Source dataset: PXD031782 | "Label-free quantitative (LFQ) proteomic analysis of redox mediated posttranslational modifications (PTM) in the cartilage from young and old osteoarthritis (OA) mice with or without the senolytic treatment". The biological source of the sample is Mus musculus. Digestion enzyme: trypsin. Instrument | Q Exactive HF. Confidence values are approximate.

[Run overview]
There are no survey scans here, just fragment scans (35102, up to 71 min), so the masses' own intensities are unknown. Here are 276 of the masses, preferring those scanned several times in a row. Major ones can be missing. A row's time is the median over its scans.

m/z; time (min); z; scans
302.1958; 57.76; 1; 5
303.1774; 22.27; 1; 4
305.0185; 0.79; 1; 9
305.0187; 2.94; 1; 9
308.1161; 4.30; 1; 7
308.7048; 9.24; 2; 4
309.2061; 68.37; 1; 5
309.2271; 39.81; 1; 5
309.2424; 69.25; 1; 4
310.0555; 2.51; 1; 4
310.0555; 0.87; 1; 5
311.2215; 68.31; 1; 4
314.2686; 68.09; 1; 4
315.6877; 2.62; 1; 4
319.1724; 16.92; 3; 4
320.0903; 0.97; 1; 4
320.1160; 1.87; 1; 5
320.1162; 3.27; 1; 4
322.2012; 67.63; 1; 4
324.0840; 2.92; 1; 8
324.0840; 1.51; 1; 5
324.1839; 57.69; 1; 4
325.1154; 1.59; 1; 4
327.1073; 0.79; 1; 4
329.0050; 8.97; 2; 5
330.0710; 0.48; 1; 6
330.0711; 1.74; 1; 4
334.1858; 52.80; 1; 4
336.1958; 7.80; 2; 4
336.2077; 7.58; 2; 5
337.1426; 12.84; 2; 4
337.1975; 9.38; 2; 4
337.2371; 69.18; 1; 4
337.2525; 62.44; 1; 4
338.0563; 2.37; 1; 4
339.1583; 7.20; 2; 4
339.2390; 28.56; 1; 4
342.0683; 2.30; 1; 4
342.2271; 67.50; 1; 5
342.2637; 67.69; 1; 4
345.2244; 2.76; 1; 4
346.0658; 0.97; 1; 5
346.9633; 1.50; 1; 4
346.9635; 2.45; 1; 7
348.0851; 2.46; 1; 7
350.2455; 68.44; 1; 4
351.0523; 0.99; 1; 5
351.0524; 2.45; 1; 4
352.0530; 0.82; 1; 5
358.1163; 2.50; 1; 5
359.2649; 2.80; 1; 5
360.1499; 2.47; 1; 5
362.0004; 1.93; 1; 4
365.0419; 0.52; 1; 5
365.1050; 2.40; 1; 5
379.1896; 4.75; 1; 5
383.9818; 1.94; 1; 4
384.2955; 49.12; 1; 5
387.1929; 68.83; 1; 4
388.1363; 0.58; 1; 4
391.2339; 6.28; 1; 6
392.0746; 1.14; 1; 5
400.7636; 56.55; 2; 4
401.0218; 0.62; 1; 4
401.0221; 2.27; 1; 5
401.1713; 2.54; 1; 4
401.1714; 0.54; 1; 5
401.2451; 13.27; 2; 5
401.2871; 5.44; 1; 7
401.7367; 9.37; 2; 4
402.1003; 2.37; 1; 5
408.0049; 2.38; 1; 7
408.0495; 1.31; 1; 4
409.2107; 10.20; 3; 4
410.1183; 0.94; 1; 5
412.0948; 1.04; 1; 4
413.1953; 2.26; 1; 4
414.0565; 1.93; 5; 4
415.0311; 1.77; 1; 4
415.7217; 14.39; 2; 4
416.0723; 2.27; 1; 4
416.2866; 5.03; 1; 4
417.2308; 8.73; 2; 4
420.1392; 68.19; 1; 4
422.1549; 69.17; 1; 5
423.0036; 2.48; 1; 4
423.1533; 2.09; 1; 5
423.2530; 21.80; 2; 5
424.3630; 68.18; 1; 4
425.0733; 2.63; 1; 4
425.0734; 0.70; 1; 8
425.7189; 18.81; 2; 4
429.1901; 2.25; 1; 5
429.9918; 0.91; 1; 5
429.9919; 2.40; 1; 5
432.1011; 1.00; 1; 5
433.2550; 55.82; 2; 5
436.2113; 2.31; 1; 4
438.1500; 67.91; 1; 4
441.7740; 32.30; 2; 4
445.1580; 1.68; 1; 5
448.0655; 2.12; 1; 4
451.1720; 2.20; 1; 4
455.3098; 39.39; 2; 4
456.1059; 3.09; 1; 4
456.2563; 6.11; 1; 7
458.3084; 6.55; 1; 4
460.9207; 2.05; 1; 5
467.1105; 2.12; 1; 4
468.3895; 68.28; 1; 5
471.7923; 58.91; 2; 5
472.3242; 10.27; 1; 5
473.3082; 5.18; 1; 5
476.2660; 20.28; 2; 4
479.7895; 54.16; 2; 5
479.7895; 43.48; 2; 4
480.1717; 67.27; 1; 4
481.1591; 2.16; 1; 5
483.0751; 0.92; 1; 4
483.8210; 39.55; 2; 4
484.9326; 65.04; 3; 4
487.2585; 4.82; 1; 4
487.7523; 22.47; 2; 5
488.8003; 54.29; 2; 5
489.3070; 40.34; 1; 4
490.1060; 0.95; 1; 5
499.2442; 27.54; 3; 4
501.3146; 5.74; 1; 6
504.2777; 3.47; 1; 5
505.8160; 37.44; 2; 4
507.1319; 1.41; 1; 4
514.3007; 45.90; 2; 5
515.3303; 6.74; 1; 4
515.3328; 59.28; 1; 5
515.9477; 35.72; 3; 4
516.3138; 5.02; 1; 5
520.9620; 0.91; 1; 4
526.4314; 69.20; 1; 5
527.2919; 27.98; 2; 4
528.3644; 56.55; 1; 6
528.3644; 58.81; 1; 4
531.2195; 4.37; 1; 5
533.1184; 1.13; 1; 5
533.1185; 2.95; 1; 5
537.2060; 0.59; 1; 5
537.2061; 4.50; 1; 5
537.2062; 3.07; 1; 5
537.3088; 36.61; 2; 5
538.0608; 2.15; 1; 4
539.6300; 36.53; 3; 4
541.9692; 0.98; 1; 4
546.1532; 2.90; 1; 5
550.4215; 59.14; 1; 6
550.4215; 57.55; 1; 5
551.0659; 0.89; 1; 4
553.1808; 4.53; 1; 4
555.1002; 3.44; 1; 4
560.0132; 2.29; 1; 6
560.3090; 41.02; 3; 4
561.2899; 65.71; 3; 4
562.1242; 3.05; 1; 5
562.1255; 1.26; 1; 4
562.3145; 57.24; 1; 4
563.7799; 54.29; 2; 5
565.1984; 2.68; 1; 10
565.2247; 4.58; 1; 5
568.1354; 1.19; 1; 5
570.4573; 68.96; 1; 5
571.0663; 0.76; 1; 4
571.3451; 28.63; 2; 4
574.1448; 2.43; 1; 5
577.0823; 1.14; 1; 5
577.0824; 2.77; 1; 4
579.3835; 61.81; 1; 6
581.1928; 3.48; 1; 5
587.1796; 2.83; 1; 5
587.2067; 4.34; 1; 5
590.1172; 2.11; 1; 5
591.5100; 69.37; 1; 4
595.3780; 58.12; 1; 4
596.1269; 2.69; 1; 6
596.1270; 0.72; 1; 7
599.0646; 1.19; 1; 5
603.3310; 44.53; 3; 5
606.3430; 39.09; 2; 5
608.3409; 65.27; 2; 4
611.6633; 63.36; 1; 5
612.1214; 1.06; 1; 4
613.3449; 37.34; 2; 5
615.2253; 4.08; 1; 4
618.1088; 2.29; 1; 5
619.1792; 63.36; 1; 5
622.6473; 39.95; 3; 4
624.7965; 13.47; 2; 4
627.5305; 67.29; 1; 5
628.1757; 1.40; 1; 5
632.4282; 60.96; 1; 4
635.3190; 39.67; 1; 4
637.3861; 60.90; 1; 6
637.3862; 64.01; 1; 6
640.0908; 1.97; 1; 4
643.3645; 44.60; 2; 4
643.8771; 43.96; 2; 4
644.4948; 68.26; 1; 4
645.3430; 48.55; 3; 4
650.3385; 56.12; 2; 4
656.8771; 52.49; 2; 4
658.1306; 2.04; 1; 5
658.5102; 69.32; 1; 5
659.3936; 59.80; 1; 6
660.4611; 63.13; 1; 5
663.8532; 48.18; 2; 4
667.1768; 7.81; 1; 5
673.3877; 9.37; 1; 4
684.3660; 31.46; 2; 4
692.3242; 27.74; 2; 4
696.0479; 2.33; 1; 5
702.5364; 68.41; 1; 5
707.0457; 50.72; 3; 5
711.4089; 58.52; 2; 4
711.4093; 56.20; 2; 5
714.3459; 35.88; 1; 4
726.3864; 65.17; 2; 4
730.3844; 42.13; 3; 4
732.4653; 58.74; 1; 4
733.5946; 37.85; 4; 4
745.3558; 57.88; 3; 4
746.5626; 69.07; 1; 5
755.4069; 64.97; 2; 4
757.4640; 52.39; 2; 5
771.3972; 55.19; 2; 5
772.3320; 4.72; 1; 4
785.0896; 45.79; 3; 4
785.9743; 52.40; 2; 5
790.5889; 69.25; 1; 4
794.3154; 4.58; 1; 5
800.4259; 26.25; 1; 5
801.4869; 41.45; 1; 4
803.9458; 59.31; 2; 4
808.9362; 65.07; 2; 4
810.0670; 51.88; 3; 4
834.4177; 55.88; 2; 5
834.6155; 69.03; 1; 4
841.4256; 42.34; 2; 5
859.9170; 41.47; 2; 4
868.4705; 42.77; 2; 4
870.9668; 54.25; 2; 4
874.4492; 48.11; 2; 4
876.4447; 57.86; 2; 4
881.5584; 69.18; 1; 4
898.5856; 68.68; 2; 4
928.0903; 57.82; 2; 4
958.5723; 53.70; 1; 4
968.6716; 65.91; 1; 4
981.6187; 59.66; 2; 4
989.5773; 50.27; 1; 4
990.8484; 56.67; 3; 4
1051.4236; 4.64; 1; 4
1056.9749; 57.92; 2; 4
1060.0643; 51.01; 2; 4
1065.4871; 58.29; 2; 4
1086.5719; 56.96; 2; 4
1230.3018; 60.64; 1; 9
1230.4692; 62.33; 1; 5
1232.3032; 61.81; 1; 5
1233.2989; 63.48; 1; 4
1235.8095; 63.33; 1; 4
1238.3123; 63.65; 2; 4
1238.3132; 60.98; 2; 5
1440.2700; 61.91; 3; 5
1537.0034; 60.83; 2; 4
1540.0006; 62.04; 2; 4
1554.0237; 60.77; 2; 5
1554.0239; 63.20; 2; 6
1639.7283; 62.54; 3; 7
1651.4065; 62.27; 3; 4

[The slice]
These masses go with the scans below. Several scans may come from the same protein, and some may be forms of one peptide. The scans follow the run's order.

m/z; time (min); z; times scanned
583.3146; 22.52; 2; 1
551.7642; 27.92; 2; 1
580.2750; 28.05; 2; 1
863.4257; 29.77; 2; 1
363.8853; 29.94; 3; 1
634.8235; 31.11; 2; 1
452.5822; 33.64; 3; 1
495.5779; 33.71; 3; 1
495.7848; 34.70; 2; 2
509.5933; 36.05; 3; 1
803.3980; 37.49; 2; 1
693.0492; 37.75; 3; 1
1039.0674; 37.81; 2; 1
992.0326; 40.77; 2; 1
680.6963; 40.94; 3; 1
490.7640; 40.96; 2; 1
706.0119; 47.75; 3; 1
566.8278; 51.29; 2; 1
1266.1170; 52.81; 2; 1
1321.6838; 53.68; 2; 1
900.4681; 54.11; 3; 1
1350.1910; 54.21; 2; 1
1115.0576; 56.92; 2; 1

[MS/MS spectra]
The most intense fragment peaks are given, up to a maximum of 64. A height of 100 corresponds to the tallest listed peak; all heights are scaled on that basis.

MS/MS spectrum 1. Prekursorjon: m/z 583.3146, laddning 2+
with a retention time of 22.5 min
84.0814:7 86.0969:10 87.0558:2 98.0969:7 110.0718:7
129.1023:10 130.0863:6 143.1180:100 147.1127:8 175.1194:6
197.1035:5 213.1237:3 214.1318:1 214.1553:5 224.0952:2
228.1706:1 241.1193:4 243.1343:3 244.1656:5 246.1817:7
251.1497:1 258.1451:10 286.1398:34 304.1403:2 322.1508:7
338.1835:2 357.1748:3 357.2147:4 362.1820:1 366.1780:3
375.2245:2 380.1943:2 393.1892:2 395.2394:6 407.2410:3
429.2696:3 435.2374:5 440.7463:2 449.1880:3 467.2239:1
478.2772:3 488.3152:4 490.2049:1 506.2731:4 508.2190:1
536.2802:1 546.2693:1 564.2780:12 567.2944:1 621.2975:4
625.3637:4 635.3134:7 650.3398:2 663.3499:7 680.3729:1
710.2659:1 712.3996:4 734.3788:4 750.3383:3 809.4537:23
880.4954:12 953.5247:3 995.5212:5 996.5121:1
Best candidate: (cam)-LDAPSHIEVK
P(correct): 0.85
Marked peaks:
84.08: imm K-NH3
86.10: imm L/I
110.07: imm H
129.10: y1-H2O
130.09: y1-NH3
143.12: a1
147.11: y1
228.17: y2-H2O
243.13: IE internal
246.18: y2
251.15: HI internal
258.15: a2
286.14: b2
304.14: PSH-H2O internal
322.15: PSH internal
338.18: SHI internal
357.17: b3
357.21: y3-H2O
362.18: HIE-H2O internal
375.22: y3
380.19: HIE internal
393.19: APSH internal
435.24: PSHI internal
440.75: y8²⁺
467.22: SHIE internal
488.32: y4
564.28: PSHIE internal
625.36: y5
663.35: PSHIEV internal
712.40: y6
809.45: y7
880.50: y8
995.52: y9

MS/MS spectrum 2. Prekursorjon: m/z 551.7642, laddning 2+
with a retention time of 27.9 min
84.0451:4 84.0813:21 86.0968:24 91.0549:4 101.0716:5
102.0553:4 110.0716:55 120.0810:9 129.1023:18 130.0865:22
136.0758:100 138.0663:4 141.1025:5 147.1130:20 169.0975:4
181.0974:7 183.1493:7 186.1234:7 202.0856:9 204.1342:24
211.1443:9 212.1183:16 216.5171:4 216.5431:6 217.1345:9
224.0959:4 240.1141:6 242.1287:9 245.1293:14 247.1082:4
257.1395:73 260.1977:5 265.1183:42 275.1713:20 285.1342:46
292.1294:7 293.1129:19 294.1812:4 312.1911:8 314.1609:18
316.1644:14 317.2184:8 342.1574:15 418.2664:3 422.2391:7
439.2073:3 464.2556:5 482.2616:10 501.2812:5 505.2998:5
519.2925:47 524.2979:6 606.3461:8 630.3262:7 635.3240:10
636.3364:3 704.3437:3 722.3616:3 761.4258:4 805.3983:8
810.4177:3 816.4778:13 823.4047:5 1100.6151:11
Best candidate: YEYQPFAGK
P(correct): 0.99
Marked peaks:
84.05: imm E-H2O
84.08: imm K-NH3
101.07: imm Q
102.06: imm E
120.08: imm F
129.10: y1-H2O
130.09: y1-NH3
136.08: imm Y
147.11: y1
186.12: y2-H2O
204.13: y2
265.12: a2
275.17: y3
293.11: b2
316.16: PFA internal
422.24: y4
519.29: y5
630.33: y6-NH3
810.42: y7

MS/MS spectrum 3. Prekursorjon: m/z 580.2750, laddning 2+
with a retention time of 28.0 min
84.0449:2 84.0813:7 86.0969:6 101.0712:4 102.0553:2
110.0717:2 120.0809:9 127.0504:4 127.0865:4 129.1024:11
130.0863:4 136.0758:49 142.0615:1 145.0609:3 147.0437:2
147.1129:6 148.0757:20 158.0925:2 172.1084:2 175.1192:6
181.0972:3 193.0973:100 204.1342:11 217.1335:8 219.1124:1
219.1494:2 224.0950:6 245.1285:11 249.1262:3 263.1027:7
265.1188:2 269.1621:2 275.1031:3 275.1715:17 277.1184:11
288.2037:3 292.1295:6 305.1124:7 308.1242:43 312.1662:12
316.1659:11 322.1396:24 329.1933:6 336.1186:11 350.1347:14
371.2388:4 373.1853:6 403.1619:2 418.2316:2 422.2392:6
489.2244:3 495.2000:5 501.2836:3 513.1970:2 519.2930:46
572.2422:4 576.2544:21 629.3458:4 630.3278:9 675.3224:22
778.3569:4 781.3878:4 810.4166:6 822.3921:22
Relative to scan 2, the neutral mass is about 57.02 Da heavier. Recurring here: that scan's y1, y2, y3, y4, y5 and y7. Shifted by that mass: that scan's b2 to 350.13.
Best candidate: (cam)-YEYQPFAGK
P(correct): 0.70
Marked peaks:
84.04: imm E-H2O
84.08: imm K-NH3
101.07: imm Q
102.06: imm E
120.08: imm F
129.10: y1-H2O
130.09: y1-NH3
136.08: imm Y
147.11: y1
193.10: a1
204.13: y2
217.13: PF-CO internal
219.11: FA internal
245.13: PF internal
275.17: y3
292.13: YQ internal
316.17: PFA internal
322.14: a2
350.13: b2
373.19: QPF internal
422.24: y4
513.20: b3
519.29: y5
630.33: y6-NH3
810.42: y7

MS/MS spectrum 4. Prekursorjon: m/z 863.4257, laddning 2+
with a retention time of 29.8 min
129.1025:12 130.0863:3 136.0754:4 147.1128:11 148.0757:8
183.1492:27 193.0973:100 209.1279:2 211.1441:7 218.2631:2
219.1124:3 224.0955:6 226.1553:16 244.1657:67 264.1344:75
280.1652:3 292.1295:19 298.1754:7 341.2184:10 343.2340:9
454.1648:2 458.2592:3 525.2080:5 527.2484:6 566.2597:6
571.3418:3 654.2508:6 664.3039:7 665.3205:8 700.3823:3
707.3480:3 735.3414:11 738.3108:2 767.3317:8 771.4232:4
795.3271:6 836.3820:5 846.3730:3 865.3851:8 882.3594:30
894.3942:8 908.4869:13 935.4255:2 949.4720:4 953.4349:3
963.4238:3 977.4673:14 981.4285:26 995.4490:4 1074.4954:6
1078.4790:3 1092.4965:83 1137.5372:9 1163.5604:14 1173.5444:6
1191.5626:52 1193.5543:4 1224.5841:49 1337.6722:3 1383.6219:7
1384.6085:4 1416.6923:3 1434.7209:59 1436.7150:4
Best candidate: (cam)-YAPISGGDHAEIDVPK
P(correct): 0.75
Marked peaks:
129.10: y1-H2O
130.09: y1-NH3
136.08: imm Y
147.11: y1
183.15: PI-CO internal
193.10: a1
211.14: PI internal
226.16: y2-H2O
244.17: y2
264.13: a2
280.17: PIS-H2O internal
292.13: b2
298.18: PIS internal
343.23: y3
458.26: y4
527.25: PISGGD internal
571.34: y5
700.38: y6
771.42: y7
908.49: y8
1137.54: y11
1224.58: y12
1337.67: y13
1383.62: b13
1416.69: y14-H2O
1434.72: y14

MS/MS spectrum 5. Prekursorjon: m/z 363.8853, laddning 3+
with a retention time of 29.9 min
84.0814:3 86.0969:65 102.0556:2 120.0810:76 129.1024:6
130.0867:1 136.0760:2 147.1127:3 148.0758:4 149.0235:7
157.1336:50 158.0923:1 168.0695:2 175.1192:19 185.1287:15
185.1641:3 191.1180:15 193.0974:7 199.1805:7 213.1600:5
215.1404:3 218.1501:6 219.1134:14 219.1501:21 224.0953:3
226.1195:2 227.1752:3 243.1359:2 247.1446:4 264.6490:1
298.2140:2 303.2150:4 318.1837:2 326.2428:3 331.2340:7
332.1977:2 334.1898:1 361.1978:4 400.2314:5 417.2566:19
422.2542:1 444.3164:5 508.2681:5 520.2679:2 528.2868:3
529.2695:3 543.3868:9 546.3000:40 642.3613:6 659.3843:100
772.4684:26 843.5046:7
Best candidate: VFAILENKR
P(correct): 0.99
Marked peaks:
84.08: imm K-NH3
86.10: imm L/I
102.06: imm E
120.08: imm F
157.13: AI-CO internal
158.09: y1-NH3
175.12: y1
185.13: AI internal
191.12: FA-CO internal
199.18: IL-CO internal
215.14: LE-CO internal
219.11: FA internal
219.15: a2
227.18: IL internal
243.14: LE internal
247.14: b2
264.65: y4-H2O²⁺
298.21: AIL internal
303.22: y2
318.18: b3
332.20: FAI internal
400.23: y3-NH3
417.26: y3
422.25: y7²⁺
528.29: y4-H2O
529.27: y4-NH3
546.30: y4
642.36: y5-NH3
659.38: y5
772.47: y6
843.50: y7

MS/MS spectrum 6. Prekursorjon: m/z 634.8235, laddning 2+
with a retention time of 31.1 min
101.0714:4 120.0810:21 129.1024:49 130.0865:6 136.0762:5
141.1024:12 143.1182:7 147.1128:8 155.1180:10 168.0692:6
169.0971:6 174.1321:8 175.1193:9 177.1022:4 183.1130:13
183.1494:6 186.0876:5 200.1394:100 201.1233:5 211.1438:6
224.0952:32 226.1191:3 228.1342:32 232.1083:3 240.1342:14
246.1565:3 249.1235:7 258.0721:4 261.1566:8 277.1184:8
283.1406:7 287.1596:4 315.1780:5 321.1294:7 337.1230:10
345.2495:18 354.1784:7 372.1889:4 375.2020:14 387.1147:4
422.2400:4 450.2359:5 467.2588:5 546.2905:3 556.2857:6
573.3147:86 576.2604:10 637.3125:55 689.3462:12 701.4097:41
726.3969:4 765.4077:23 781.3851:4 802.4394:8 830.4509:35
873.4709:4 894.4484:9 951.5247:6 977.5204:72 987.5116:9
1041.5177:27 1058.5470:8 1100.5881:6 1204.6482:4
Best candidate: NIFEKPFM(ox)AR
P(correct): 0.98
Marked peaks:
120.08: imm F
175.12: y1
200.14: a2
228.13: b2
246.16: y2
375.20: b3
573.31: y5-CH4SO
637.31: y5
701.41: y6-CH4SO
765.41: y6
830.45: y7-CH4SO
894.45: y7
977.52: y8-CH4SO
1041.52: y8

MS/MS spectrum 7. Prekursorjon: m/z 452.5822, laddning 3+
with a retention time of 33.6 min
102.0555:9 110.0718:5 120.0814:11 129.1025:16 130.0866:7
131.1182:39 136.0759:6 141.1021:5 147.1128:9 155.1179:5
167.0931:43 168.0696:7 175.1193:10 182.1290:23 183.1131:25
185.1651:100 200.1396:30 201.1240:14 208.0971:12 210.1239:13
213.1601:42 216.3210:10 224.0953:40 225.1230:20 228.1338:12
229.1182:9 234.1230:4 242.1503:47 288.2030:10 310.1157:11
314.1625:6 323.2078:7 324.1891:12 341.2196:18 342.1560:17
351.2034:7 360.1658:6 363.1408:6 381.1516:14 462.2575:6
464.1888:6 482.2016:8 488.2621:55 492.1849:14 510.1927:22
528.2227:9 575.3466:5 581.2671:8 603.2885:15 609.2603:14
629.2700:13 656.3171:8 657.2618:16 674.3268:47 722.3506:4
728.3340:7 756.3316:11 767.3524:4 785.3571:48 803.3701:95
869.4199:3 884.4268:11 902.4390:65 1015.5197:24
Best candidate: IQVLVEADH(cam)FK
P(correct): 0.55
Marked peaks:
102.06: imm E
110.07: imm H
120.08: imm F
129.10: y1-H2O
130.09: y1-NH3
147.11: y1
185.17: VL-CO internal
200.14: QV-CO internal
201.12: VE-CO internal
213.16: VL internal
225.12: b2-NH3
228.13: QV internal
229.12: VE internal
242.15: b2
310.12: DH(cam) internal
314.16: H(cam)F-CO internal
323.21: b3-H2O
324.19: b3-NH3
341.22: b3
342.16: H(cam)F internal
381.15: ADH(cam) internal
488.26: y3
510.19: EADH(cam) internal
528.22: ADH(cam)F internal
603.29: y4
656.32: y5-H2O
674.33: y5
785.36: y6-H2O
803.37: y6
884.43: y7-H2O
902.44: y7
1015.52: y8

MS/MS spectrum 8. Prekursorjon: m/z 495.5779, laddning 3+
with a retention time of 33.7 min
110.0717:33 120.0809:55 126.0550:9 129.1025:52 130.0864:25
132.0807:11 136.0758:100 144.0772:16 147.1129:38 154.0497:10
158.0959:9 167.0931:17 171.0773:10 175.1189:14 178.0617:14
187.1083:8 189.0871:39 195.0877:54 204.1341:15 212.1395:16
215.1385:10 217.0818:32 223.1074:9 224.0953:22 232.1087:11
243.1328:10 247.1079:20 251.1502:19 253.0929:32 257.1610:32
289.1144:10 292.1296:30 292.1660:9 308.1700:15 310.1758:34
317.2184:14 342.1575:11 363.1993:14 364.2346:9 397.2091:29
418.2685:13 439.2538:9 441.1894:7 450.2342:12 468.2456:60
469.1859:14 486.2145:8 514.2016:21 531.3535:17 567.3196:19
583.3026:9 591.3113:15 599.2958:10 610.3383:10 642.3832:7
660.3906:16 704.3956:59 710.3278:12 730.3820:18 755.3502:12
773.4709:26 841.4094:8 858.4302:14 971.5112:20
Best candidate: (cam)-DFGHIQYVASYK
P(correct): 0.45
Lower-ranked matches: DFGH(cam)IQYVASYK (confidence 0.25)
Positional isomers that this scan does not fully resolve.
Marked peaks, taking the likeliest candidate:
110.07: imm H
120.08: imm F
129.10: y1-H2O
130.09: y1-NH3
136.08: imm Y
147.11: y1
167.09: GH-CO internal
195.09: GH internal
251.15: HI internal
292.13: a2
292.17: y2-H2O
308.17: GHI internal
310.18: y2
342.16: FGH internal
397.21: y3
450.23: y4-H2O
468.25: y4
514.20: b4
567.32: y5
583.30: y10²⁺
730.38: y6
755.35: b6
841.41: y7-NH3
858.43: y7
971.51: y8

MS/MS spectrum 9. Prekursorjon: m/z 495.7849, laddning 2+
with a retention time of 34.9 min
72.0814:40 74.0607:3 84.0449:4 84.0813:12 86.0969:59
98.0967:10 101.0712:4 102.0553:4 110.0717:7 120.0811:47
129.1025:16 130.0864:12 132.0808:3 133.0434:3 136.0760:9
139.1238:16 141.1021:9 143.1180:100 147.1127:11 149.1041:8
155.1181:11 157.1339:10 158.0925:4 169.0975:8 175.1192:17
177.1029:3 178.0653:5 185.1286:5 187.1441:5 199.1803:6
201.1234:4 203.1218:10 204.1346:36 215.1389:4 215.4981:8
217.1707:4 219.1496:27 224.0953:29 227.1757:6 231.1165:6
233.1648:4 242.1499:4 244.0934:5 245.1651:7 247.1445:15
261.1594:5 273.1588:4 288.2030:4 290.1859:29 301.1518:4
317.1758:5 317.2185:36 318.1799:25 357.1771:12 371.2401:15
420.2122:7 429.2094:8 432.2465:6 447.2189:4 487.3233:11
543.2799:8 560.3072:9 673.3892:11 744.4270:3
Compared with scan 5, the neutral mass is about 99.08 Da lighter. Shared peaks include that scan's b2 and b3. Moved by the same mass: that scan's y4 to 447.22 (y3 here), y5 to 560.31 (y4 here), y6 to 673.39 (y5 here), y7 to 744.43 (y6 here).
Best candidate: VFAILE(cam)NK
P(correct): 0.85
Marked peaks:
72.08: imm V
84.08: imm K-NH3
86.10: imm L/I
120.08: imm F
129.10: y1-H2O
130.09: y1-NH3
147.11: y1
219.15: a2
247.14: b2
261.16: y2
290.19: a3
318.18: b3
429.21: y3-H2O
447.22: y3
543.28: y4-NH3
560.31: y4
673.39: y5
744.43: y6

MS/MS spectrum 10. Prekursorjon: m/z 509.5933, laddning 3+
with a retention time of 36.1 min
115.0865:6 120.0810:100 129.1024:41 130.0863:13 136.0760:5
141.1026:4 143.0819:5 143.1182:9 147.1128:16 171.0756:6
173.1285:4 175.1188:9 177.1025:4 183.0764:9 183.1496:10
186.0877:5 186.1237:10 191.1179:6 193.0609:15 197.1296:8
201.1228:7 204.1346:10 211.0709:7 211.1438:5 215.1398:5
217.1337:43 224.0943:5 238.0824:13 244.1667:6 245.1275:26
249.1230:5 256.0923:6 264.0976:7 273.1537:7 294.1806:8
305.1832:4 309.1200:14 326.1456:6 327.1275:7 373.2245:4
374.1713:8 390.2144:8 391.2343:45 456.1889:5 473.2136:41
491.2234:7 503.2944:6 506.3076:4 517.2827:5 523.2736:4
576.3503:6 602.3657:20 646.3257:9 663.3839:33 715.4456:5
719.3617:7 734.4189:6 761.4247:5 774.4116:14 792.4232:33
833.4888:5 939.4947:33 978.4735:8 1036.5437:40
Best candidate: (cam)-QSAFPFESGKPFK
P(correct): 0.70
Marked peaks:
120.08: imm F
129.10: y1-H2O
130.09: y1-NH3
147.11: y1
186.09: b1
186.12: GK internal
245.13: a2
256.09: b2-NH3
273.15: SGK internal
294.18: y2
326.15: b3-H2O
327.13: b3-NH3
373.22: y3-H2O
374.17: PFE internal
391.23: y3
473.21: b4-H2O
491.22: b4
576.35: y5
663.38: y6
774.41: y7-H2O
792.42: y7
939.49: y8
1036.54: y9

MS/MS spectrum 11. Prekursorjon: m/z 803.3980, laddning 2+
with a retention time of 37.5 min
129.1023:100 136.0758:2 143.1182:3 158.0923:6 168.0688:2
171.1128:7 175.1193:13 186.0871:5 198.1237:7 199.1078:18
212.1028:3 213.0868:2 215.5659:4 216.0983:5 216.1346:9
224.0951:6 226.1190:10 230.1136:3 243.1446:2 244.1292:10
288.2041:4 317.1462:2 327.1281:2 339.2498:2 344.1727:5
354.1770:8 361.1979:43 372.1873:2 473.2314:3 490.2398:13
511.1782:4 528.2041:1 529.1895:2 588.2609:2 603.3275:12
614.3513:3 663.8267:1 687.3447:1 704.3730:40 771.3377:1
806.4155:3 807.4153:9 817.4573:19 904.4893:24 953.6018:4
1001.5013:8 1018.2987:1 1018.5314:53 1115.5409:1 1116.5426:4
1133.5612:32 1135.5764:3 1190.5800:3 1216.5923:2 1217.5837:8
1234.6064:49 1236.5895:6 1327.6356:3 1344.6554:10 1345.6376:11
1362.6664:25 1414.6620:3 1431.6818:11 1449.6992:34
Best candidate: (cam)-VSQTDNSITLEWR
P(correct): 0.85
Marked peaks:
129.10: a1
158.09: y1-NH3
175.12: y1
212.10: QT-H2O internal
216.10: SQ internal
216.13: a2
226.12: b2-H2O
230.11: QT internal
244.13: b2
317.15: SQT internal
344.17: y2-NH3
354.18: b3-H2O
361.20: y2
372.19: b3
473.23: b4
490.24: y3
588.26: b5
603.33: y4
687.34: y5-NH3
704.37: y5
817.46: y6
904.49: y7
1001.50: y8-NH3
1018.53: y8
1115.54: y9-H2O
1116.54: b10
1133.56: y9
1216.59: y10-H2O
1217.58: y10-NH3
1234.61: y10
1344.66: y11-H2O
1345.64: y11-NH3
1362.67: y11
1414.66: b12-NH3
1431.68: b12
1449.70: y12

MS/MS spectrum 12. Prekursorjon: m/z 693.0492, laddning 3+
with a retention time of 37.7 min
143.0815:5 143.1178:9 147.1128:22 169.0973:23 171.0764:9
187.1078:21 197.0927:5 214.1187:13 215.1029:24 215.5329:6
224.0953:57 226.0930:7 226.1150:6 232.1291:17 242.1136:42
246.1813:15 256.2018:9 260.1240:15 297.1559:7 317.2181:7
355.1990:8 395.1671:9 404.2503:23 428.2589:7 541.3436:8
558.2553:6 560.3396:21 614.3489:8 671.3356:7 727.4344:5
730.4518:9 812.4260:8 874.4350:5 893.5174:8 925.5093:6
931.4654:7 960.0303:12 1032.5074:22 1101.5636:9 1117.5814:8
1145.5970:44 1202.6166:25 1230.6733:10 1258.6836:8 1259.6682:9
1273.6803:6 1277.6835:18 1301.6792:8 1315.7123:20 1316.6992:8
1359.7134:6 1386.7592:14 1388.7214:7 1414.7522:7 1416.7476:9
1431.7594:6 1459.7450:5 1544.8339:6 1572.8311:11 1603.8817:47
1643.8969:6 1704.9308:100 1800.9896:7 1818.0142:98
Best candidate: (cam)-TTLTGLRPGTEYGIGVSAVK
P(correct): 0.90
Marked peaks:
147.11: y1
169.10: VS-H2O internal
187.11: VS internal
232.13: a2
242.11: b2-H2O
246.18: y2
260.12: b2
317.22: y3
355.20: b3-H2O
404.25: y4
428.26: TGLR internal
560.34: y6
730.45: y8
893.52: y9
960.03: y19²⁺
1259.67: y13-H2O
1277.68: y13
1416.75: y14-NH3
1603.88: y16
1704.93: y17
1800.99: y18-NH3
1818.01: y18

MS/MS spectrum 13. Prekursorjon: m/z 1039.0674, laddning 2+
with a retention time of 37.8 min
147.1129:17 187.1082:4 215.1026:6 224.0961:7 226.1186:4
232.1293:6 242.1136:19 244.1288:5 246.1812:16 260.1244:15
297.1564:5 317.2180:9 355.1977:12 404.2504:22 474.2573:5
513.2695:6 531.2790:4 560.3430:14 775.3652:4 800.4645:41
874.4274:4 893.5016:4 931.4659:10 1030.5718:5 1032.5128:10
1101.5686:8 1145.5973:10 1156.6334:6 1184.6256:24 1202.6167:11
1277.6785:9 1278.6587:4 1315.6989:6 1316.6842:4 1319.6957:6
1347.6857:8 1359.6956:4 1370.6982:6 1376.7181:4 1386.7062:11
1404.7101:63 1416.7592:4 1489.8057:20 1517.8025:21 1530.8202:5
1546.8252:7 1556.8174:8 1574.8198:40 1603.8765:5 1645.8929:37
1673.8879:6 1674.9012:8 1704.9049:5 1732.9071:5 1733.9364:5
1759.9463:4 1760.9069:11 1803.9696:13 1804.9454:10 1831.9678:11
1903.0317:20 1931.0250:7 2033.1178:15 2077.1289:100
Same neutral mass as scan 12, in a different charge state and at about the same time. The peaks in common include scan 12's y1, y2, y3, y4, y6, y9, y13 and y16.
Best candidate: (cam)-TTLTGLRPGTEYGIGVSAVK
P(correct): 0.70
Marked peaks:
147.11: y1
187.11: VS internal
226.12: GVS-H2O internal
232.13: a2
242.11: b2-H2O
244.13: GVS internal
246.18: y2
260.12: b2
317.22: y3
355.20: b3-H2O
404.25: y4
474.26: b4
513.27: b5-H2O
531.28: b5
560.34: y6
800.46: b7
893.50: y9
1156.63: a11
1184.63: b11
1277.68: y13
1319.70: a12
1347.69: b12
1376.72: a13
1386.71: b13-H2O
1404.71: b13
1416.76: y14-NH3
1489.81: a14
1517.80: b14
1546.83: a15
1556.82: b15-H2O
1574.82: b15
1603.88: y16
1645.89: a16
1673.89: b16
1674.90: b16 13C
1760.91: b17
1803.97: a18
1831.97: b18
1903.03: a19
1931.03: b19
2077.13: p

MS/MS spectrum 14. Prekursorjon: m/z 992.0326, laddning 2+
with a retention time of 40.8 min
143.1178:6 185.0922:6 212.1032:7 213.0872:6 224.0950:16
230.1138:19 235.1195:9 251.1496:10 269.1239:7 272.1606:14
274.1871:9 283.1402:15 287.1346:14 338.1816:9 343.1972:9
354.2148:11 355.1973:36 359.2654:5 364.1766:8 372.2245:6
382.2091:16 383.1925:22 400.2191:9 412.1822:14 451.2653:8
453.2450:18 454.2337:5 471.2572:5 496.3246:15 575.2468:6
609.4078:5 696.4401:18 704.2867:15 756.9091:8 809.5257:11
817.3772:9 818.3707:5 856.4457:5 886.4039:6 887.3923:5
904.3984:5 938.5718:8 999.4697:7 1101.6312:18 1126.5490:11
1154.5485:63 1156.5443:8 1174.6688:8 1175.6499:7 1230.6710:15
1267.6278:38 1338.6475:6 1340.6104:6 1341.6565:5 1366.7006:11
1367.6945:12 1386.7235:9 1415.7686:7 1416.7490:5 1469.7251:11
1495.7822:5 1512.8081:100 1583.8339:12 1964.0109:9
Best candidate: QTGLAPGQEYEISLHIVK
P(correct): 0.99
Marked peaks:
212.10: b2-H2O
213.09: b2-NH3
230.11: b2
251.15: LH internal
269.12: b3-H2O
272.16: TGL internal
283.14: PGQ internal
287.13: b3
338.18: SLH internal
343.20: TGLA internal
359.27: y3
372.22: a4
382.21: b4-H2O
383.19: b4-NH3
400.22: b4
412.18: PGQE internal
451.27: ISLH internal
453.25: b5-H2O
454.23: b5-NH3
471.26: b5
496.32: y4
575.25: PGQEY internal
609.41: y5
696.44: y6
704.29: PGQEYE internal
756.91: y13²⁺
809.53: y7
938.57: y8
1101.63: y9
1230.67: y10
1469.73: b14-H2O
1495.78: y13-NH3
1512.81: y13
1583.83: y14

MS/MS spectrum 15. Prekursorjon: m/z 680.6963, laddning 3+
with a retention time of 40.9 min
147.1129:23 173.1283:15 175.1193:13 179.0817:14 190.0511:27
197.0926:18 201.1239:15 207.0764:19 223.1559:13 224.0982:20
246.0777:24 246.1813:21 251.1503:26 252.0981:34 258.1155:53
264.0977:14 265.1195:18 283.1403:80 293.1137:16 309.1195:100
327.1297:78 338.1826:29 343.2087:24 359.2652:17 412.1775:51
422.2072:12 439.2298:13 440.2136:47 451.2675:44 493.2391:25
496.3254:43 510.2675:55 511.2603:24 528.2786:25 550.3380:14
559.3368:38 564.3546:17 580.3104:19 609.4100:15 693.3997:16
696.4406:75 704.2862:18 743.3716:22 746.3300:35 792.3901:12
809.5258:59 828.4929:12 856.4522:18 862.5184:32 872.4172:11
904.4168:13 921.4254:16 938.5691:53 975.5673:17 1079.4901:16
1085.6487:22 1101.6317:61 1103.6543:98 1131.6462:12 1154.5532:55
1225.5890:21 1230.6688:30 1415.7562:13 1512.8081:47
Best candidate: unknown

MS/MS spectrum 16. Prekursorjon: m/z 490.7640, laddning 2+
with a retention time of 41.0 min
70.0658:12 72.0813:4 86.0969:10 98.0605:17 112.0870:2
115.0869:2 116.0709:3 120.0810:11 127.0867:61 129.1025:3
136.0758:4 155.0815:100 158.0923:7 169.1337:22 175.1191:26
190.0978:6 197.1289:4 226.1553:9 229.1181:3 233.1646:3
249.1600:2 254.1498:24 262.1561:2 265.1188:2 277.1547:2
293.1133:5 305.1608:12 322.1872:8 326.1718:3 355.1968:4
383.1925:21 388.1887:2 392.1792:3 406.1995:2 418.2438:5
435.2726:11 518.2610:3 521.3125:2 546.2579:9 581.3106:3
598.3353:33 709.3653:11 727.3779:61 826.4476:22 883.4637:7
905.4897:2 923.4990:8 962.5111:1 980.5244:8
Best candidate: PGVEYFIR
P(correct): 0.95
Marked peaks:
70.07: imm P
72.08: imm V
86.10: imm L/I
112.09: imm R-NH3
120.08: imm F
127.09: a2
136.08: imm Y
155.08: b2
158.09: y1-NH3
175.12: y1
226.16: a3
229.12: VE internal
254.15: b3
265.12: EY-CO internal
293.11: EY internal
355.20: a4
383.19: b4
392.18: VEY internal
418.24: y3-NH3
435.27: y3
518.26: a5
546.26: b5
581.31: y4-NH3
598.34: y4
709.37: y5-H2O
727.38: y5
826.45: y6
883.46: y7
980.52: p

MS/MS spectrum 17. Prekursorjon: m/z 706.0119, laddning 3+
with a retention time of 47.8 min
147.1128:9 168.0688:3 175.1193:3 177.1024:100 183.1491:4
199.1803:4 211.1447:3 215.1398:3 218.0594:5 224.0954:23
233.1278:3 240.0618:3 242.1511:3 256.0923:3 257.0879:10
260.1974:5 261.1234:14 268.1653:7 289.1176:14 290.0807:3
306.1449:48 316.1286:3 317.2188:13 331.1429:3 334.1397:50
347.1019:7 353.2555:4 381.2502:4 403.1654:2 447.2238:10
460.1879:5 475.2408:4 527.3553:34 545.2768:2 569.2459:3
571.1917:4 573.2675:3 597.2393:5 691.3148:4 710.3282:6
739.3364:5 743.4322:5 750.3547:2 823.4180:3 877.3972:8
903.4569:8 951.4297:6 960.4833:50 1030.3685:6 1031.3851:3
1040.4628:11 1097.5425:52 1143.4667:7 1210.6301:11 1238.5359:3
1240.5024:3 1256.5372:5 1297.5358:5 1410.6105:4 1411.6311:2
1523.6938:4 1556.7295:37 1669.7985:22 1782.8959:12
Best candidate: (cam)-FELLGC(cam)ELHGC(cam)SEPLGLK
P(correct): 0.65
Lower-ranked matches: FE(cam)LLGC(cam)ELHGC(cam)SEPLGLK (confidence 0.05)
Positional isomers that this scan does not fully resolve.
Marked peaks, taking the likeliest candidate:
147.11: y1
177.10: a1
183.15: PL-CO internal
211.14: PL internal
218.06: GC(cam) internal
260.20: y2
268.17: PLG internal
290.08: C(cam)E internal
306.14: a2
316.13: b2-H2O
317.22: y3
331.14: LGC(cam) internal
334.14: b2
347.10: GC(cam)E internal
381.25: PLGL internal
403.17: C(cam)EL internal
447.22: b3
460.19: LGC(cam)E internal
527.36: y5
743.43: y7
750.35: y13²⁺
903.46: y8
960.48: y9
1097.54: y10
1210.63: y11
1556.73: y14
1669.80: y15
1782.90: y16

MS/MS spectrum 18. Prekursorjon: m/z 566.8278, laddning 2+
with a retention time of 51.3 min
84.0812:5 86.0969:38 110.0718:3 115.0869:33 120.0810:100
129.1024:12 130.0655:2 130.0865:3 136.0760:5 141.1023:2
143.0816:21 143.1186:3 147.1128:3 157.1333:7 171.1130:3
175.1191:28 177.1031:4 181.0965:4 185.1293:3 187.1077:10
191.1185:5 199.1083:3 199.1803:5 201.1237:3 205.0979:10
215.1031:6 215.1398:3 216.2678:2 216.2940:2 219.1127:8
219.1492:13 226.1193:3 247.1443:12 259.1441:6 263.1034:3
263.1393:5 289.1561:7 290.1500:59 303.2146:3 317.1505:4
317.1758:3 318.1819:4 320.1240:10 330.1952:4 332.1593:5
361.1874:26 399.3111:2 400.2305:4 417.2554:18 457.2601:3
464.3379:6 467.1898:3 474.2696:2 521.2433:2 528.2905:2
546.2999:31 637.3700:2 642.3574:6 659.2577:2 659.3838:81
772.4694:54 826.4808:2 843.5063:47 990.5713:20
Compared with scan 5, this peptide measures about 43.01 Da heavier. Shared peaks include scan 5's y1, y2, y3, y4, y5, y6 and y7. Moved by the same mass: that scan's b2 to 290.15, b3 to 361.19.
Best candidate: (carb)-VFAILENKR
P(correct): 0.85
Marked peaks:
84.08: imm K-NH3
86.10: imm L/I
115.09: a1
120.08: imm F
143.08: b1
157.13: AI-CO internal
175.12: y1
185.13: AI internal
191.12: FA-CO internal
219.11: FA internal
290.15: b2
303.21: y2
330.20: y5²⁺
361.19: b3
400.23: y3-NH3
417.26: y3
474.27: b4
528.29: y4-H2O
546.30: y4
642.36: y5-NH3
659.38: y5
772.47: y6
826.48: y7-NH3
843.51: y7
990.57: y8

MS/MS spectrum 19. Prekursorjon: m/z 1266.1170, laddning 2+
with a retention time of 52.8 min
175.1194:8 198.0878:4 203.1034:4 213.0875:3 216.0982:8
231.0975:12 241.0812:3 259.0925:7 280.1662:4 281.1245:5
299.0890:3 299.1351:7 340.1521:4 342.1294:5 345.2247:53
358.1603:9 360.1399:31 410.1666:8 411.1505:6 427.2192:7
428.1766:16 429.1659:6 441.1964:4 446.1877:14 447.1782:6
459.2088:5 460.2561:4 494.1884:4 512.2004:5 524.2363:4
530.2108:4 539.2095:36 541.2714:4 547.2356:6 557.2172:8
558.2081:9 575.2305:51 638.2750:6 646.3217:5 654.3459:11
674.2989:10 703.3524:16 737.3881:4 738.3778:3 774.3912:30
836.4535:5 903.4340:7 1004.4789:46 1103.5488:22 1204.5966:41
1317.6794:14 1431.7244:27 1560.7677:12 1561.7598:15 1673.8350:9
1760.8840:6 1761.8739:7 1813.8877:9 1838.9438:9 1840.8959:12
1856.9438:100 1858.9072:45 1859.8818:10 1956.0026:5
Best candidate: (cam)-ASTEEVPSLENLTVTEAGWDGLR
P(correct): 0.70
Marked peaks:
175.12: y1
198.09: b2-H2O
203.10: TE-CO internal
213.09: TE-H2O internal
216.10: b2
231.10: TE internal
241.08: EE-H2O internal
259.09: EE internal
299.14: b3-H2O
340.15: EEV-H2O internal
342.13: TEE-H2O internal
345.22: y3
358.16: EEV internal
360.14: TEE internal
427.22: PSLE internal
428.18: b4-H2O
446.19: b4
459.21: TEEV internal
460.26: y4
547.24: a5
557.22: b5-H2O
575.23: b5
654.35: PSLENL internal
674.30: b6
703.35: y6
774.39: y7
903.43: y8
1004.48: y9
1103.55: y10
1204.60: y11
1317.68: y12
1431.72: y13
1560.77: y14
1561.76: y14 13C
1760.88: y16
1761.87: y16 13C
1840.90: y17-NH3

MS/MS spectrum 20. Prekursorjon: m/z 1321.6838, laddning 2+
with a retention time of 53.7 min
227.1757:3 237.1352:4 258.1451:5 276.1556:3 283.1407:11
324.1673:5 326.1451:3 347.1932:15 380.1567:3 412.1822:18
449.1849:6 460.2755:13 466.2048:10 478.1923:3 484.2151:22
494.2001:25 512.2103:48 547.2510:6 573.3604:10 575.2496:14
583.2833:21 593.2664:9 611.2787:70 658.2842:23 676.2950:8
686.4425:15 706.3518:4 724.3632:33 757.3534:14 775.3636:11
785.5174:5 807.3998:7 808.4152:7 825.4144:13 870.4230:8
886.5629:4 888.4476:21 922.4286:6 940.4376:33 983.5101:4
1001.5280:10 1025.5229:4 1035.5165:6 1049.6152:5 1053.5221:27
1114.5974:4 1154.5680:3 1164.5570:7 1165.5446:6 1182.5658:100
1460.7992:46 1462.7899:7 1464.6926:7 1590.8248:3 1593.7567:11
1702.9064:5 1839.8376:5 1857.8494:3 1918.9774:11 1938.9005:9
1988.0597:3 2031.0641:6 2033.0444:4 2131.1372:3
Best candidate: DATSHVLTDLEPGQEYTVLLIAEK
P(correct): 0.99
Marked peaks:
227.18: LL internal
237.14: HV internal
258.15: y2-H2O
276.16: y2
283.14: PGQ internal
324.17: SHV internal
326.15: TSH internal
347.19: y3
412.18: EPGQ internal
460.28: y4
478.19: GQEY internal
484.22: a5
494.20: b5-H2O
512.21: b5
573.36: y5
575.25: PGQEY internal
583.28: a6
593.27: b6-H2O
611.28: b6
676.30: PGQEYT internal
686.44: y6
706.35: b7-H2O
724.36: b7
785.52: y7
807.40: b8-H2O
825.41: b8
886.56: y8
922.43: b9-H2O
940.44: b9
1025.52: a10
1035.52: b19²⁺
1049.62: y9
1053.52: b10
1154.57: a11
1164.56: b11-H2O
1182.57: b11
1460.80: y13
1464.69: b14
1593.76: b15
1839.84: b17-H2O
1857.85: b17
1938.90: b18-H2O
2131.14: y19

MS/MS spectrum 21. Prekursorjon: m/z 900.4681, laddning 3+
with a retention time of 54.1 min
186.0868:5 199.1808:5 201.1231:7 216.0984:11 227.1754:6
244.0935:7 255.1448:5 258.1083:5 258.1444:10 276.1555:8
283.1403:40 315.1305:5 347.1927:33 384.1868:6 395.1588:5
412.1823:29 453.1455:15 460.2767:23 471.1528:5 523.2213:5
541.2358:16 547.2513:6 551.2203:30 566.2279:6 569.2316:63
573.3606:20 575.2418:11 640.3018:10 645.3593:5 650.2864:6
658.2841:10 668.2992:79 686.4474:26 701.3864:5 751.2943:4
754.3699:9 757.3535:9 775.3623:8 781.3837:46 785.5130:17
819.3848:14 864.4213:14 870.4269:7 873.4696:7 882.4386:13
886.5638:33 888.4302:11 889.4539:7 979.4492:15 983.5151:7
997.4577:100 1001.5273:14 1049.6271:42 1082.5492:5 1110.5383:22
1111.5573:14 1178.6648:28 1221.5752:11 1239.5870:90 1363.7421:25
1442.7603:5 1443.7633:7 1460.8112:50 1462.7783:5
Against scan 20, this peptide measures about 57.03 Da heavier. Recurring here: that scan's y3, y4, y5, y6, y7, y8, y9 and y13. Moved by the same mass: scan 20's b5 to 569.23, b6 to 668.30, b7 to 781.38, b8 to 882.44, b9 to 997.46.
Best candidate: (cam)-DATSHVLTDLEPGQEYTVLLIAEK
P(correct): 0.70
Marked peaks:
186.09: GQ internal
199.18: LL-CO internal
201.12: TV internal
216.10: a2
227.18: LL internal
244.09: b2
258.11: QE internal
258.14: y2-H2O
276.16: y2
283.14: PGQ internal
315.13: GQE internal
347.19: y3
412.18: EPGQ internal
460.28: y4
541.24: a5
551.22: b5-H2O
569.23: b5
573.36: y5
575.24: PGQEY internal
640.30: a6
645.36: y11-NH3²⁺
650.29: b6-H2O
668.30: b6
686.45: y6
781.38: b7
785.51: y7
864.42: b8-H2O
882.44: b8
886.56: y8
979.45: b9-H2O
997.46: b9
1049.63: y9
1082.55: a10
1110.54: b10
1111.56: b20-H2O²⁺
1178.66: y10
1221.58: b11-H2O
1239.59: b11
1363.74: y12
1443.76: y13-NH3
1460.81: y13

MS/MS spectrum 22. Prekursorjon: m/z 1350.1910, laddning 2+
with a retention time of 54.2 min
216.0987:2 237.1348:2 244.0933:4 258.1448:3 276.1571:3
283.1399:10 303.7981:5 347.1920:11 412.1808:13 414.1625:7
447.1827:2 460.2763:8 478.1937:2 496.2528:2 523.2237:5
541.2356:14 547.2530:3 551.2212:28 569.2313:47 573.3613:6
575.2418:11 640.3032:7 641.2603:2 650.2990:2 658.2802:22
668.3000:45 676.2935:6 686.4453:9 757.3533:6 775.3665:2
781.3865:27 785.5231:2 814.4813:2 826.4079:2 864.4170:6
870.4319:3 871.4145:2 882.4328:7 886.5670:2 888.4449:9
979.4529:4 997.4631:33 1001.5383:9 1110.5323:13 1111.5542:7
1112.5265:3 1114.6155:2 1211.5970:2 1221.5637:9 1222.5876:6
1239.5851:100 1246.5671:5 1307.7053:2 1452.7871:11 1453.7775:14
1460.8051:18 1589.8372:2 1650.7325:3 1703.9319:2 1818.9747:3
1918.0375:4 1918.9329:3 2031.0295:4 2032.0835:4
Compared with scan 20, this peptide measures about 57.01 Da heavier. The peaks in common include scan 20's y2, y3, y4, y5, y6, y7, y8 and y13. Shifted by that mass: that scan's b5 to 569.23, b6 to 668.30, b7 to 781.39, b8 to 882.43, b9 to 997.46.
Best candidate: (cam)-DATSHVLTDLEPGQEYTVLLIAEK
P(correct): 0.75
Marked peaks:
216.10: a2
237.13: HV internal
244.09: b2
258.14: y2-H2O
276.16: y2
283.14: PGQ internal
347.19: y3
412.18: EPGQ internal
414.16: b4-H2O
460.28: y4
478.19: GQEY internal
541.24: a5
551.22: b5-H2O
569.23: b5
573.36: y5
640.30: a6
650.30: b6-H2O
668.30: b6
676.29: PGQEYT internal
686.45: y6
781.39: b7
785.52: y7
864.42: b8-H2O
882.43: b8
886.57: y8
979.45: b9-H2O
997.46: b9
1110.53: b10
1111.55: b20-H2O²⁺
1211.60: a11
1221.56: b11-H2O
1239.59: b11
1460.81: y13
1589.84: y14
2032.08: y18

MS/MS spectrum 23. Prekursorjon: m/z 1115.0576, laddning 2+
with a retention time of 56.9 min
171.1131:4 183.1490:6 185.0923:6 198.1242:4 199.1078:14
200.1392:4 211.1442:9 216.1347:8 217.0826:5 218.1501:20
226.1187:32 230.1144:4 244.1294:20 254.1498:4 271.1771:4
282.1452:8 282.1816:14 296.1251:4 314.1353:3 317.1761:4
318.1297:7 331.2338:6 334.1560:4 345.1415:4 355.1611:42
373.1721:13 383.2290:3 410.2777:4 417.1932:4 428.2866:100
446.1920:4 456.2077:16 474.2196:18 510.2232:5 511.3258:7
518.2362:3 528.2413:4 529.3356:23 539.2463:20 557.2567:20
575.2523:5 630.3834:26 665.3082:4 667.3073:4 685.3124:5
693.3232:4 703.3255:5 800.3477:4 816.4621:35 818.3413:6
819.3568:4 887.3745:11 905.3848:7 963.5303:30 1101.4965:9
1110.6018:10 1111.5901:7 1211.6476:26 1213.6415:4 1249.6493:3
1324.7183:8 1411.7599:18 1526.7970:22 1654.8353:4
Best candidate: (cam)-VSETTQDSLTFFWTTPLAK
P(correct): 0.70
Marked peaks:
171.11: TP-CO internal
183.15: PL-CO internal
199.11: TP internal
200.14: y2-H2O
211.14: PL internal
216.13: a2
217.08: SE internal
218.15: y2
226.12: b2-H2O
230.11: TQ internal
244.13: b2
282.18: PLA internal
318.13: SET internal
331.23: y3
334.16: FW internal
345.14: TQD internal
355.16: b3-H2O
373.17: b3
383.23: TPLA internal
410.28: y4-H2O
428.29: y4
446.19: TTQD internal
456.21: b4-H2O
474.22: b4
511.33: y5-H2O
529.34: y5
557.26: b5-H2O
630.38: y6
685.31: b6-H2O
703.33: b6
800.35: b7-H2O
816.46: y7
887.37: b8-H2O
905.38: b8
963.53: y8
1101.50: b10-H2O
1110.60: y9
1211.65: y10
1411.76: y12
1526.80: y13
1654.84: y14

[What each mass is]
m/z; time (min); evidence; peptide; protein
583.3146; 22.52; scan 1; (cam)-LDAPSHIEVK; Tnc
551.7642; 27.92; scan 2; YEYQPFAGK; Wdr1
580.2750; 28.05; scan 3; (cam)-YEYQPFAGK (uncertain); Wdr1, if the peptide is right
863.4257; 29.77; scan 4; (cam)-YAPISGGDHAEIDVPK (uncertain); Tnc, if the peptide is right
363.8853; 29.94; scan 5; VFAILENKR; Tnc
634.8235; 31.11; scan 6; NIFEKPFM(ox)AR; Mfge8
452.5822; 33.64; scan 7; IQVLVEADH(cam)FK (uncertain); Lgals3, if the peptide is right
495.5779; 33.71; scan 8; (cam)-DFGHIQYVASYK (only a guess); Mfge8, if the peptide is right
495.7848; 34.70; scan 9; VFAILE(cam)NK; Tnc
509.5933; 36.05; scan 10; (cam)-QSAFPFESGKPFK (uncertain); Lgals3, if the peptide is right
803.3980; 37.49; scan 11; (cam)-VSQTDNSITLEWR; Tnc
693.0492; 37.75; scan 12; (cam)-TTLTGLRPGTEYGIGVSAVK; Tnc
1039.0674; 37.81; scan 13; (cam)-TTLTGLRPGTEYGIGVSAVK (uncertain); Tnc, if the peptide is right
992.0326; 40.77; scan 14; QTGLAPGQEYEISLHIVK; Tnc
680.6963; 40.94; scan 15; not assigned; -
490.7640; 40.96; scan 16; PGVEYFIR; Tnc
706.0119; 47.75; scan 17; (cam)-FELLGC(cam)ELHGC(cam)SEPLGLK (uncertain); Mfge8, if the peptide is right
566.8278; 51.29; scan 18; (carb)-VFAILENKR; Tnc
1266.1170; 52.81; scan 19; (cam)-ASTEEVPSLENLTVTEAGWDGLR (uncertain); Tnc, if the peptide is right
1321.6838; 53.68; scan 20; DATSHVLTDLEPGQEYTVLLIAEK; Tnc
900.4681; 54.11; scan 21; (cam)-DATSHVLTDLEPGQEYTVLLIAEK (uncertain); Tnc, if the peptide is right
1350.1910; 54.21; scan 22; (cam)-DATSHVLTDLEPGQEYTVLLIAEK (uncertain); Tnc, if the peptide is right
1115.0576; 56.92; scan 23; (cam)-VSETTQDSLTFFWTTPLAK (uncertain); Tnc, if the peptide is right

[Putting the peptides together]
- Scans 1, 5, 9, 11, 12, 14, 16, 18 and 20: 8 peptides of Tenascin (Tnc, Q80YX1). These scans cover residues 684-700, 770-787, 803-812, 902-914, 950-969 and 1034-1057 of its 2110 residues. Scans 4, 13, 19, 21, 22 and 23 may belong here too.